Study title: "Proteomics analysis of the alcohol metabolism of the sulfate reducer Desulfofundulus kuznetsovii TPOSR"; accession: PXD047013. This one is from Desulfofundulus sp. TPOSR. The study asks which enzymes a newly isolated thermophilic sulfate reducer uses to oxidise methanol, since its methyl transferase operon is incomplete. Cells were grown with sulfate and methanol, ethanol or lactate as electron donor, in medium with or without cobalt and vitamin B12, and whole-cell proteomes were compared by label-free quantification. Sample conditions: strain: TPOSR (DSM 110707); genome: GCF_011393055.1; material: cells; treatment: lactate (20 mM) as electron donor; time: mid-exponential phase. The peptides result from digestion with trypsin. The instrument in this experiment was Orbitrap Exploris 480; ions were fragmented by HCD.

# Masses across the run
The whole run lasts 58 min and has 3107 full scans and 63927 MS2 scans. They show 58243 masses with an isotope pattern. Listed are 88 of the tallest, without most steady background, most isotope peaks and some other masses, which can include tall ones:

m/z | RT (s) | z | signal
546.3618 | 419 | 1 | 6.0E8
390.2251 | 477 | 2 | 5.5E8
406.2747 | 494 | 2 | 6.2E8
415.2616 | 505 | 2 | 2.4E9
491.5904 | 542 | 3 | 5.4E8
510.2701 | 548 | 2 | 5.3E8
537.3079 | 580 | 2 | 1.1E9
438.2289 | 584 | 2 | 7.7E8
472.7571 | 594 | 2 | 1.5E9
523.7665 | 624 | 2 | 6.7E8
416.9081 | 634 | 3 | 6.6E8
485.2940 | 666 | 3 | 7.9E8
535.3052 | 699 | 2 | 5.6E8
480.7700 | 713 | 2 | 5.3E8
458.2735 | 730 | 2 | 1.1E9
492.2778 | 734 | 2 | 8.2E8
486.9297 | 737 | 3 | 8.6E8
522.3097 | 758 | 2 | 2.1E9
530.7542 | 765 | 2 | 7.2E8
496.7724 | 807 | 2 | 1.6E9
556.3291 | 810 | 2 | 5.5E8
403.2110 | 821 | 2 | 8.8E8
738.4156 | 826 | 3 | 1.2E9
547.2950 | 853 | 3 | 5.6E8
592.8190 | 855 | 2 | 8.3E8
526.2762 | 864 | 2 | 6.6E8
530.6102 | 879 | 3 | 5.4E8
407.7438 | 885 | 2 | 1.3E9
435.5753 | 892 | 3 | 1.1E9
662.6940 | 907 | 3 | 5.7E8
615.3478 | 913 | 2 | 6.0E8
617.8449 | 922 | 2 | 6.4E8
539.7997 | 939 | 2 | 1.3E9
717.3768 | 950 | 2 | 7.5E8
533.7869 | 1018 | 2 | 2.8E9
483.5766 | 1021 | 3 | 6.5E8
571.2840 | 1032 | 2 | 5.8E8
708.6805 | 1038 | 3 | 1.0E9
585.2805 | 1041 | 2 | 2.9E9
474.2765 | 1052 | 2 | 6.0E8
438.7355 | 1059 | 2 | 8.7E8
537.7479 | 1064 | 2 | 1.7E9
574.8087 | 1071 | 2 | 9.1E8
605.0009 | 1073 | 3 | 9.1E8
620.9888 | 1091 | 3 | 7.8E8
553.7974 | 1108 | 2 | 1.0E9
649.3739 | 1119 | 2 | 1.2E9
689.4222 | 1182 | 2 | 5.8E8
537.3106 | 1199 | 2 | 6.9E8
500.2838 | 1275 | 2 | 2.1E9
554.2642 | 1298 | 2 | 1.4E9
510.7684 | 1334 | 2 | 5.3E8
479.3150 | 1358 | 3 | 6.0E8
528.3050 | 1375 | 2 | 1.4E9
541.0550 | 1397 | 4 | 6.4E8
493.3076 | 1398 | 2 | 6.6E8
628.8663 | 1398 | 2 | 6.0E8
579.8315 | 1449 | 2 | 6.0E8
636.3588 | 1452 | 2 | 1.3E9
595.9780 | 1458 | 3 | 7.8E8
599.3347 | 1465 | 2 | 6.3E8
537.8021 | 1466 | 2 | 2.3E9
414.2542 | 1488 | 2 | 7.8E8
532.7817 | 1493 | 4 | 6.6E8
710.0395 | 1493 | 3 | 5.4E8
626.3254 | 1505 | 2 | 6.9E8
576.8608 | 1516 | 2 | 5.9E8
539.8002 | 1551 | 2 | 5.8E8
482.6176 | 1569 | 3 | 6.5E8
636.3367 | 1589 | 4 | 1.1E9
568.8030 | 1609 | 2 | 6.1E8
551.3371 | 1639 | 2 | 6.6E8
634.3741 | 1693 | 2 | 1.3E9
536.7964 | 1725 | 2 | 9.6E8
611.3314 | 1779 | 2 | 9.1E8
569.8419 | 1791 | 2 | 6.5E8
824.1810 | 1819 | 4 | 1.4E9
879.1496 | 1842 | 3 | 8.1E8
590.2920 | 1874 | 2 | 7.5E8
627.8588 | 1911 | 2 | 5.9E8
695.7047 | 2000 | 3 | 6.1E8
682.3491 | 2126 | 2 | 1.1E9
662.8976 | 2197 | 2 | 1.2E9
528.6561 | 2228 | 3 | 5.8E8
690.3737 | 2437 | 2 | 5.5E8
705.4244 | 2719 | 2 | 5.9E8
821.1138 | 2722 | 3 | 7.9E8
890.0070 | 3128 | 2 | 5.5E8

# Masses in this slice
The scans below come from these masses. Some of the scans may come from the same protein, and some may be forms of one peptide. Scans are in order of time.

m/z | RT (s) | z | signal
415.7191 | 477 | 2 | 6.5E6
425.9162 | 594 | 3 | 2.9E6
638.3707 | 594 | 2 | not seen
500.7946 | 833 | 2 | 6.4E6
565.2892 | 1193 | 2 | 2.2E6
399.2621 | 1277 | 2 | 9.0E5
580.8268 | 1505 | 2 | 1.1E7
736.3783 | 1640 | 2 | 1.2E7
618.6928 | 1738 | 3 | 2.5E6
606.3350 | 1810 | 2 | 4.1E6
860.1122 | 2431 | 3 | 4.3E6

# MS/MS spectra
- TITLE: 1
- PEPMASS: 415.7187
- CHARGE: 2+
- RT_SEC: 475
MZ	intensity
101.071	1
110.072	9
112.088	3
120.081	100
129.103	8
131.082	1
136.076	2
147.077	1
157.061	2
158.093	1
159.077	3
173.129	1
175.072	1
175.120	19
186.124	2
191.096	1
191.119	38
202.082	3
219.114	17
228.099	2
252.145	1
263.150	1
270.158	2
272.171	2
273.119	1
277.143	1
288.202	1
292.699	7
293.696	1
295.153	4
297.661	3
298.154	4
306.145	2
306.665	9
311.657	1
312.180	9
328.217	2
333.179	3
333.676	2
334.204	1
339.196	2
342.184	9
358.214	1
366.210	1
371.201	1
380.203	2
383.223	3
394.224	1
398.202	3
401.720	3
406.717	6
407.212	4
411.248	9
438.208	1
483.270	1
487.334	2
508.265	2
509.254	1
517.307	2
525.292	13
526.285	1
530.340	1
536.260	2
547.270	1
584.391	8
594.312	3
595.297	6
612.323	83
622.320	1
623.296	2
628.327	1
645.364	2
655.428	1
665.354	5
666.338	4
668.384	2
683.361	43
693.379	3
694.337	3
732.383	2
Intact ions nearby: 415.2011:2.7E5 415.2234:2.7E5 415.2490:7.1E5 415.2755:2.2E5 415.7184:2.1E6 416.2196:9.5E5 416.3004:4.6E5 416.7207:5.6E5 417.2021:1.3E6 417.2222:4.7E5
Fragment matches:
* 110.072 = immonium H
* 112.088 = immonium R-17
* 120.081 = immonium F
* 131.082 = internal AS-28
* 158.093 = y_1-17
* 159.077 = internal AS
* 175.120 = y_1
* 191.119 = a_2
* 202.082 = internal SN
* 219.114 = b_2
* 263.150 = y_4(2+)
* 273.119 = internal ASN
* 295.153 = y_2-17
* 297.661 = y_5-18(2+)
* 298.154 = y_5-17(2+)
* 306.145 = b_3
* 306.665 = y_5(2+)
* 312.180 = y_2
* 333.179 = y_6-18(2+)
* 342.184 = y_6(2+)
* 394.224 = y_3-17
* 406.717 = precursor-18(2+)
* 411.248 = y_3
* 438.208 = internal SNVH
* 508.265 = y_4-17
* 525.292 = y_4
* 594.312 = y_5-18
* 595.297 = y_5-17
* 612.323 = y_5
* 665.354 = y_6-18
* 666.338 = y_6-17
* 683.361 = y_6
Putative peptide: FASNVHR (very strong)
Protein: Ribonuclease J (rnj, A0A1M6B740, Desulfofundulus thermosubterraneus)

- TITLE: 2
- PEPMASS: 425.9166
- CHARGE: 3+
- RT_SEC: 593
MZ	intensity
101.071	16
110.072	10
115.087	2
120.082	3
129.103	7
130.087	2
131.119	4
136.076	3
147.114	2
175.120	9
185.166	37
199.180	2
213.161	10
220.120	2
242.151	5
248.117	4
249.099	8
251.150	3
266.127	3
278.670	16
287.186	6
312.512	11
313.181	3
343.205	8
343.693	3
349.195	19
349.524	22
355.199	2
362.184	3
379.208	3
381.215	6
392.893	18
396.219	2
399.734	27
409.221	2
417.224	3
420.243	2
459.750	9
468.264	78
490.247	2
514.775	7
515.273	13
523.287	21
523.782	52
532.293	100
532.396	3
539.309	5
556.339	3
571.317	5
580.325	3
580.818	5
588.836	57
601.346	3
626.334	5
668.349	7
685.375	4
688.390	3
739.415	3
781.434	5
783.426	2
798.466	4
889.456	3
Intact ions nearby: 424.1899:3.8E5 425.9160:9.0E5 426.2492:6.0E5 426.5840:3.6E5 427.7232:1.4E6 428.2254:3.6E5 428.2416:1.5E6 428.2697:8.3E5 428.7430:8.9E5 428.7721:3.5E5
Fragment matches:
* 101.071 = immonium Q
* 110.072 = immonium H
* 175.120 = y_1
* 185.166 = a_2
* 213.161 = b_2
* 242.151 = internal LQ
* 251.150 = internal HL
* 266.127 = internal QH
* 278.670 = y_5(2+)
* 312.512 = y_8(3+)
* 355.199 = y_9(3+)
* 379.208 = internal LQH
* 392.893 = y_10(3+)
* 399.734 = y_7(2+)
* 420.243 = precursor-17(3+)
* 459.750 = y_8-17(2+)
* 468.264 = y_8(2+)
* 523.287 = y_9-18(2+)
* 523.782 = y_9-17(2+)
* 532.293 = y_9(2+)
* 539.309 = y_5-17
* 556.339 = y_5
* 580.325 = y_10-17(2+)
* 588.836 = y_10(2+)
* 668.349 = y_6-17
* 685.375 = y_6
* 781.434 = y_7-17
* 798.466 = y_7
Putative peptide: VLQHLEGRPAR (very strong)
Protein: Dihydropteroate synthase (SAMN02745219_01051, A0A1M6DY68, Desulfofundulus thermosubterraneus)

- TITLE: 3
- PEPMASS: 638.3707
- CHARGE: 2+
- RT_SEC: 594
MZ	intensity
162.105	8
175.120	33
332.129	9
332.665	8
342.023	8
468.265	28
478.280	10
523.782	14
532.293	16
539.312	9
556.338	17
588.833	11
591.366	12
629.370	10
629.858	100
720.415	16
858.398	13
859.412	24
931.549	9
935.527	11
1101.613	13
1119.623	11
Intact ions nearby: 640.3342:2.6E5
The same neutral mass as scan 2, in a different charge state and at about the same time. Shared peaks include that scan's y_1, y_5, y_8(2+), y_9(2+) and y_10(2+).
Fragment matches:
* 175.120 = y_1
* 468.265 = y_8(2+)
* 478.280 = b_4
* 523.782 = y_9-17(2+)
* 532.293 = y_9(2+)
* 539.312 = y_5-17
* 556.338 = y_5
* 588.833 = y_10(2+)
* 591.366 = b_5
* 629.370 = precursor-18(2+)
* 629.858 = precursor-17(2+)
* 720.415 = b_6
* 935.527 = y_8
* 1101.613 = b_10
Putative peptide: VLQHLEGRPAR (very strong)
Protein: Dihydropteroate synthase (SAMN02745219_01051, A0A1M6DY68, Desulfofundulus thermosubterraneus)

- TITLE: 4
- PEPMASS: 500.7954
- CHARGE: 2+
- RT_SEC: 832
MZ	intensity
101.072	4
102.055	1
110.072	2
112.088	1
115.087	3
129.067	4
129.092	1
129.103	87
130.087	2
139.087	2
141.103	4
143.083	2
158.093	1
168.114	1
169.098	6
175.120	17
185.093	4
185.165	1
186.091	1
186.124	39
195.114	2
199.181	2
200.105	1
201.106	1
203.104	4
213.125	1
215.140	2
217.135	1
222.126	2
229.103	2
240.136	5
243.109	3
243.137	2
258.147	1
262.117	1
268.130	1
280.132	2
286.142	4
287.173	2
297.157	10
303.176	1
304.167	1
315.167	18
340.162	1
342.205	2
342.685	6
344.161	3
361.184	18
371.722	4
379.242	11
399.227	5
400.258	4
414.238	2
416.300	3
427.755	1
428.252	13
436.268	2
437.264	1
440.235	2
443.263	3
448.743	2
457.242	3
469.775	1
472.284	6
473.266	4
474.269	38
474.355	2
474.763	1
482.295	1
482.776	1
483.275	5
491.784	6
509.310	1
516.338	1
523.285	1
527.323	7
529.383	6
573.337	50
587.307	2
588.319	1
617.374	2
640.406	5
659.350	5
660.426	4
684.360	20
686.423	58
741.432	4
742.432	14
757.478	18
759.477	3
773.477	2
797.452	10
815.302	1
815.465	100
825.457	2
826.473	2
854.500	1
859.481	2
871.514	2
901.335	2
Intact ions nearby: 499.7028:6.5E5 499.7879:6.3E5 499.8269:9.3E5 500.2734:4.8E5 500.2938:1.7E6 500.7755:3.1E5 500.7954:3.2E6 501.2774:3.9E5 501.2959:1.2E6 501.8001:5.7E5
Fragment matches:
* 102.055 = immonium E
* 112.088 = immonium R-17
* 158.093 = y_1-17
* 168.114 = b_2-18
* 169.098 = b_2-17
* 175.120 = y_1
* 186.124 = b_2
* 215.140 = internal EL-28
* 240.136 = internal KE-18
* 243.137 = internal EL
* 258.147 = internal KE
* 287.173 = y_5(2+)
* 297.157 = b_3-18
* 315.167 = b_3
* 342.205 = internal ELV
* 344.161 = y_3-17
* 361.184 = y_3
* 399.227 = y_7-18(2+)
* 400.258 = a_4
* 428.252 = b_4
* 457.242 = y_4-17
* 472.284 = y_8(2+)
* 474.269 = y_4
* 509.310 = b_5-18
* 527.323 = b_5
* 573.337 = y_5
* 640.406 = b_6
* 686.423 = y_6
* 797.452 = y_7-18
* 815.465 = y_7
* 826.473 = b_8
Putative peptide: GKELVLGER (very strong)
Protein: Dihydropteroate synthase (SAMN02745219_01051, A0A1M6DY68, Desulfofundulus thermosubterraneus)

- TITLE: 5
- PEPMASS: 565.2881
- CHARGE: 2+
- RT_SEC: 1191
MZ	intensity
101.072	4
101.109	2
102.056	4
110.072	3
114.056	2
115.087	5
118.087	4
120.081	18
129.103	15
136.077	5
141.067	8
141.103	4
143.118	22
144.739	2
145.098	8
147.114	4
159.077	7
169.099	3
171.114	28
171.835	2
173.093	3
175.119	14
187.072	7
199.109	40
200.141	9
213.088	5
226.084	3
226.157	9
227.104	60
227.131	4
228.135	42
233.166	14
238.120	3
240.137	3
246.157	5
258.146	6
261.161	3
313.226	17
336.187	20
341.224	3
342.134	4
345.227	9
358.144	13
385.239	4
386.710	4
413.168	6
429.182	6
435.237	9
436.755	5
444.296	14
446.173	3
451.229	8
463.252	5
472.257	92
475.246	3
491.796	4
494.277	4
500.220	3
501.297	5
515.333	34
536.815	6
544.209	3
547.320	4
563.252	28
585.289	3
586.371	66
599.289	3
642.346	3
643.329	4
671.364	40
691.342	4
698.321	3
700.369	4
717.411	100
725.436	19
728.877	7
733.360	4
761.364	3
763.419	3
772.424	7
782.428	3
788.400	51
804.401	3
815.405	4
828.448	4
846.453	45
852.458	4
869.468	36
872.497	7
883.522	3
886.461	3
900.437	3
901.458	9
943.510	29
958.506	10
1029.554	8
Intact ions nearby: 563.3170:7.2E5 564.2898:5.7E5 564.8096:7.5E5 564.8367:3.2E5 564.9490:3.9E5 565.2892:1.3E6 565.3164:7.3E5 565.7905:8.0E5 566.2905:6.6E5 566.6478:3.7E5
Fragment matches:
* 102.056 = immonium E
* 159.077 = a_2
* 175.119 = y_1
* 187.072 = b_2
* 246.157 = y_2
* 342.134 = internal DPE
* 345.227 = y_3
* 358.144 = internal PEM
* 413.168 = b_4
* 429.182 = internal PEMA
* 444.296 = y_4
* 463.252 = y_9-18(2+)
* 472.257 = y_9(2+)
* 500.220 = internal PEMAA
* 515.333 = y_5
* 544.209 = b_5
* 586.371 = y_6
* 599.289 = internal PEMAAV
* 717.411 = y_7
* 828.448 = y_8-18
* 846.453 = y_8
* 943.510 = y_9
Putative peptide: ADPEMAAVVAR (very strong)
Protein: Dihydropteroate synthase (SAMN02745219_01051, A0A1M6DY68, Desulfofundulus thermosubterraneus)
Probably mixed in: SGLFPRPKVE [z=2] - b_3 258.146, y_6 725.436, y_7 872.497, b_8 883.522

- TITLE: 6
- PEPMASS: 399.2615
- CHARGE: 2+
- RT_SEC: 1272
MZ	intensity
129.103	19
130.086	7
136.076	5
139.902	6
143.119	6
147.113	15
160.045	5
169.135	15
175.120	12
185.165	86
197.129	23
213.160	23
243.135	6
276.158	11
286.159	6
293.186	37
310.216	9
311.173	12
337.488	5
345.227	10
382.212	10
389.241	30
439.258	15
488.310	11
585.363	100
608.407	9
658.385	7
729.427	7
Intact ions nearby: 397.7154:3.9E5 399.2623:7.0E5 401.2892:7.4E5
Fragment matches:
* 129.103 = y_1-18
* 130.086 = y_1-17
* 147.113 = y_1
* 169.135 = internal PV-28
* 185.165 = a_2
* 197.129 = internal PV
* 213.160 = b_2
* 243.135 = internal LE
* 276.158 = y_2
* 293.186 = y_5(2+)
* 310.216 = b_3
* 389.241 = y_3
* 439.258 = internal PVLE
* 488.310 = y_4
* 585.363 = y_5
Putative peptide: VIPVLEK (very strong)
Protein: Dihydropteroate synthase (SAMN02745219_01051, A0A1M6DY68, Desulfofundulus thermosubterraneus)

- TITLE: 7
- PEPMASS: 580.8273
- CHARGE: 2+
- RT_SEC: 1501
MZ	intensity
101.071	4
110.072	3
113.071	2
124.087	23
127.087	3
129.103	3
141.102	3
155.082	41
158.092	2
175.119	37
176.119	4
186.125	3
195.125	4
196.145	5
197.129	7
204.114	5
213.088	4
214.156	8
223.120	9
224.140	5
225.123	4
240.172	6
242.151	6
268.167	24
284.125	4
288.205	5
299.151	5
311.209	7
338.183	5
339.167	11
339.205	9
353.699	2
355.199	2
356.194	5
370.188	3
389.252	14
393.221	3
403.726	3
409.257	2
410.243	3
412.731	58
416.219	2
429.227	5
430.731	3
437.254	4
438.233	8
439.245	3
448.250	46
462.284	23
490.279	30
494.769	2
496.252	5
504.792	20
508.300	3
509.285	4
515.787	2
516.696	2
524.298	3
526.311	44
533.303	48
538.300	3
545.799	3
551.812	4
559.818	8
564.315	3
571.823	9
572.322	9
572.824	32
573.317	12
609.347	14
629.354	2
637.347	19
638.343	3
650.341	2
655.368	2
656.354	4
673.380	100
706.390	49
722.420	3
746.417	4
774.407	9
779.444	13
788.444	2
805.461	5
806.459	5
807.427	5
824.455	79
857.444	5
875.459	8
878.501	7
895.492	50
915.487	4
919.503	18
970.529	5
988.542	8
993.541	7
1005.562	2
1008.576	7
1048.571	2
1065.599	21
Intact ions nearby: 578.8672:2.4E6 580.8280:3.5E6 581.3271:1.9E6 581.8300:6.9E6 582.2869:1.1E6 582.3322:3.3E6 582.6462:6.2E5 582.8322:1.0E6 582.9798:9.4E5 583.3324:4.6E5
Fragment matches:
* 101.071 = a_1
* 158.092 = y_1-17
* 175.119 = y_1
* 214.156 = a_2
* 224.140 = b_2-18
* 225.123 = b_2-17
* 242.151 = b_2
* 338.183 = b_3-18
* 339.167 = b_3-17
* 353.699 = y_6(2+)
* 356.194 = b_3
* 437.254 = b_4-18
* 438.233 = b_4-17
* 496.252 = y_4
* 571.823 = precursor-18(2+)
* 572.322 = precursor-18(2+) isotope
* 706.390 = y_6
* 805.461 = y_7
* 806.459 = y_7 isotope
* 919.503 = y_8
Putative peptide: QLNVPIYGTR (very strong)
Protein: Ribonuclease J (rnj, A0A1M6B740, Desulfofundulus thermosubterraneus)

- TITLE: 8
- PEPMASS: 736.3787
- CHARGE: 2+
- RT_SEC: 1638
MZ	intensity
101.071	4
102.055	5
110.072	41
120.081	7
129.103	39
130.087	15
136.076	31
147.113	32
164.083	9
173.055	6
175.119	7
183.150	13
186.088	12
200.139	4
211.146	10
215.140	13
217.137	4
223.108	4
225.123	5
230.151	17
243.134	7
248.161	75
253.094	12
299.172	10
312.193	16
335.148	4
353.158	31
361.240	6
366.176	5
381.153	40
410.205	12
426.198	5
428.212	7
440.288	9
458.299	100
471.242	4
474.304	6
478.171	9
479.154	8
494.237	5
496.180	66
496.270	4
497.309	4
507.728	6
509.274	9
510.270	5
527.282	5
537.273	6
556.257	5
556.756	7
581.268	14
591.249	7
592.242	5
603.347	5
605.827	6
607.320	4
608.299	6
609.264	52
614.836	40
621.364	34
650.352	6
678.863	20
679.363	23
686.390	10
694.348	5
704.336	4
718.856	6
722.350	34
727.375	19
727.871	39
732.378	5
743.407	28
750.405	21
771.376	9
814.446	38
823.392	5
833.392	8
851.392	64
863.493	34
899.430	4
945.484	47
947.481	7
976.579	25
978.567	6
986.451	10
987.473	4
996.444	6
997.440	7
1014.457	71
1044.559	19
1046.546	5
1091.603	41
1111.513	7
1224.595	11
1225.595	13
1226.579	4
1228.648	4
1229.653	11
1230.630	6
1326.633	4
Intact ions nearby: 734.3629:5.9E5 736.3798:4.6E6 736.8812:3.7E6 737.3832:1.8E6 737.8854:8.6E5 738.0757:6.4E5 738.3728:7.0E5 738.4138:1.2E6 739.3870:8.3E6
Fragment matches:
* 101.071 = immonium Q
* 102.055 = a_1
* 175.119 = y_1
* 215.140 = a_2
* 225.123 = b_2-18
* 243.134 = b_2
* 410.205 = b_4-18
* 428.212 = b_4
* 474.304 = y_4
* 509.274 = b_5-18
* 527.282 = b_5
* 686.390 = y_6
* 727.375 = precursor-18(2+)
* 727.871 = precursor-17(2+)
* 743.407 = y_7
* 814.446 = y_8
* 945.484 = y_9
* 1044.559 = y_10
* 1229.653 = y_12
Putative peptide: ELGQVMAGPDIVSR (strong)
Protein: Ribonuclease J (rnj, A0A1M6B740, Desulfofundulus thermosubterraneus)

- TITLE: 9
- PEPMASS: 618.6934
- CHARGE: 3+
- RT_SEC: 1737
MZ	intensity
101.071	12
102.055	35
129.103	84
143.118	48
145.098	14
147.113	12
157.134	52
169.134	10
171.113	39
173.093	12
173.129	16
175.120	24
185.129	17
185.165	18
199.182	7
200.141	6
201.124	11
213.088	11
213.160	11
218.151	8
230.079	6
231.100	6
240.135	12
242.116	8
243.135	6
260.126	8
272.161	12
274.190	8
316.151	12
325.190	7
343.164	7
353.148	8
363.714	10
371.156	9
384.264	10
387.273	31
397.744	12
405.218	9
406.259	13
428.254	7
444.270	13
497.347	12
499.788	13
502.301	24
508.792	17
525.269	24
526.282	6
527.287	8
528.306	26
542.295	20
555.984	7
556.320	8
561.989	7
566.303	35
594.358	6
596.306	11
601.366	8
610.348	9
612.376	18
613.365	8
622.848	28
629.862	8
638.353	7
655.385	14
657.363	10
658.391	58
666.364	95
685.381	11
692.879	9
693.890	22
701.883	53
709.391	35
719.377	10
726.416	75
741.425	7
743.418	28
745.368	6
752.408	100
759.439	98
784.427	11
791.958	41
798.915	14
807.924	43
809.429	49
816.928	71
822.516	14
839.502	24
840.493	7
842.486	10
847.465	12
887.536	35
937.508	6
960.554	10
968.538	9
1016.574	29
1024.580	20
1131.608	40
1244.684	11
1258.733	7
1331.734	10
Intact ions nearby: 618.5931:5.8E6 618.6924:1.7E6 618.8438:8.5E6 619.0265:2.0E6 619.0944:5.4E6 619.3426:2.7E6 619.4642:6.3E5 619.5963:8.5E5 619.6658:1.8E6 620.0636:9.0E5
Fragment matches:
* 101.071 = immonium Q
* 102.055 = immonium E
* 129.103 = y_1-18
* 143.118 = a_2
* 147.113 = y_1
* 171.113 = b_2
* 200.141 = y_2-18
* 201.124 = y_2-17
* 218.151 = y_2
* 272.161 = b_3
* 528.306 = y_14(3+)
* 561.989 = y_15(3+)
* 629.862 = y_11(2+)
* 685.381 = y_12-17(2+)
* 693.890 = y_12(2+)
* 719.377 = y_6
* 743.418 = y_13(2+)
* 791.958 = y_14(2+)
* 842.486 = y_15(2+)
* 847.465 = y_7
* 960.554 = y_8
* 1258.733 = y_11
Putative peptide: GLTPVQANILKQEMLAK (strong)
Protein: Dihydropteroate synthase (SAMN02745219_01051, A0A1M6DY68, Desulfofundulus thermosubterraneus)

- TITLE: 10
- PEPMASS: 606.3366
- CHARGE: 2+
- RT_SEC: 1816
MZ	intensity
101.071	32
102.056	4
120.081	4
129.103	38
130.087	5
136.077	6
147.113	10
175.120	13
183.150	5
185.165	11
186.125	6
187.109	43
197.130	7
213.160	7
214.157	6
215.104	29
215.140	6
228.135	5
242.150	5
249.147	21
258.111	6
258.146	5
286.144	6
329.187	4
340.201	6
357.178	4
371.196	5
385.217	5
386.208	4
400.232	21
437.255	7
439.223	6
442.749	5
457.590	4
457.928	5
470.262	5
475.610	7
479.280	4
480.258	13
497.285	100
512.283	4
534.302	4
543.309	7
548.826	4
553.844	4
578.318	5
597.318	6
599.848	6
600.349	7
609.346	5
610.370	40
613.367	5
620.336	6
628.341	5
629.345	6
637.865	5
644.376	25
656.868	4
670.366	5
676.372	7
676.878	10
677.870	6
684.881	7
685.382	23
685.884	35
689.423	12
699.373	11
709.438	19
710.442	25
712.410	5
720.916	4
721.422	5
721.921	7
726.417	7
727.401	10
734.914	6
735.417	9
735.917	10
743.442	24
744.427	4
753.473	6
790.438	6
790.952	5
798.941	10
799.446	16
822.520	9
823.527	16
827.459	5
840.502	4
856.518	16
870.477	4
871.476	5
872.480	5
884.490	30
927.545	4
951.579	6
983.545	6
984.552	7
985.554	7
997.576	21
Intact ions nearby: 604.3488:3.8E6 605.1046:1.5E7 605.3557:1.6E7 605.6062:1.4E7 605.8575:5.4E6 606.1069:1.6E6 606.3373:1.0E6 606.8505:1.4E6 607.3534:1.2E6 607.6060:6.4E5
Fragment matches:
* 102.056 = immonium E
* 120.081 = immonium F
* 129.103 = y_1-18
* 130.087 = y_1-17
* 136.077 = immonium Y
* 147.113 = y_1
* 187.109 = a_2
* 215.104 = b_2
* 258.146 = y_2-18
* 439.223 = y_3
* 442.749 = y_7(2+)
* 548.826 = y_9(2+)
* 699.373 = y_5
* 884.490 = y_7
* 997.576 = y_8
Putative peptide: DVLGKFLYEK (strong)
Protein: Ribonuclease J (rnj, A0A1M6B740, Desulfofundulus thermosubterraneus)

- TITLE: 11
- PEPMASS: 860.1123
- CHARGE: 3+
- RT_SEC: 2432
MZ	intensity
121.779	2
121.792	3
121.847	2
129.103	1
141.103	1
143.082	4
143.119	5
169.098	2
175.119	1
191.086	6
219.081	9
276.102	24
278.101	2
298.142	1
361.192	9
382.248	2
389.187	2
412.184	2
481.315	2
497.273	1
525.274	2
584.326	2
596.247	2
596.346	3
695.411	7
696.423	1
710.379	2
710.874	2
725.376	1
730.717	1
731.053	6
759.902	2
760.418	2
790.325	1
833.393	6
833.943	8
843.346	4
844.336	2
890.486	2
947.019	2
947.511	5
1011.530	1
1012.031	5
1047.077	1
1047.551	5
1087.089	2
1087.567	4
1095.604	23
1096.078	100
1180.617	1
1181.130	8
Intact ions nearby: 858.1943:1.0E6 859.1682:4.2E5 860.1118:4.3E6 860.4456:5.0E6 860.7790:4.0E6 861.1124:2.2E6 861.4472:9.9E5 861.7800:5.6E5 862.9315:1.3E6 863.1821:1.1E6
Fragment matches:
* 175.119 = y_1
* 191.086 = a_2
* 219.081 = b_2
* 276.102 = b_3
* 361.192 = a_4
* 389.187 = b_4
* 710.379 = y_12(2+)
* 759.902 = y_13(2+)
* 1011.530 = y_17(2+)
* 1180.617 = y_21(2+)
Putative peptide: SMGIPAENIFVAENGQVLEFTRR (strong)
Protein: Ribonuclease J (rnj, A0A1M6B740, Desulfofundulus thermosubterraneus)

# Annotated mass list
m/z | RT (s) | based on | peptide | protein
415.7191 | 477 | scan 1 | FASNVHR | rnj
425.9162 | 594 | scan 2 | VLQHLEGRPAR | Dihydropteroate synthase (A0A1M6DY68)
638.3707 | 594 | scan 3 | VLQHLEGRPAR | Dihydropteroate synthase (A0A1M6DY68)
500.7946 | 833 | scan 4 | GKELVLGER | Dihydropteroate synthase (A0A1M6DY68)
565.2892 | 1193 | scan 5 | ADPEMAAVVAR | Dihydropteroate synthase (A0A1M6DY68)
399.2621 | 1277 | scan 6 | VIPVLEK | Dihydropteroate synthase (A0A1M6DY68)
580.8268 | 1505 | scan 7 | QLNVPIYGTR | rnj
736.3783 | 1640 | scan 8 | ELGQVMAGPDIVSR | rnj
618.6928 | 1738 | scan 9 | GLTPVQANILKQEMLAK | Dihydropteroate synthase (A0A1M6DY68)
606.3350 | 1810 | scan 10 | DVLGKFLYEK | rnj
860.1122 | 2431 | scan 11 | SMGIPAENIFVAENGQVLEFTRR | rnj

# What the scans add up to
- Scans 1, 7, 8, 10 and 11: 5 peptides of Ribonuclease J (rnj, A0A1M6B740, Desulfofundulus thermosubterraneus). These scans cover residues 87-96, 230-236, 404-426, 475-488 and 531-540 of its 554 residues.
- Scans 2, 3, 4, 5, 6 and 9: 5 peptides of Dihydropteroate synthase (SAMN02745219_01051, A0A1M6DY68, Desulfofundulus thermosubterraneus). These scans cover residues 46-62, 115-125, 131-139, 203-209 and 247-257 of its 404 residues.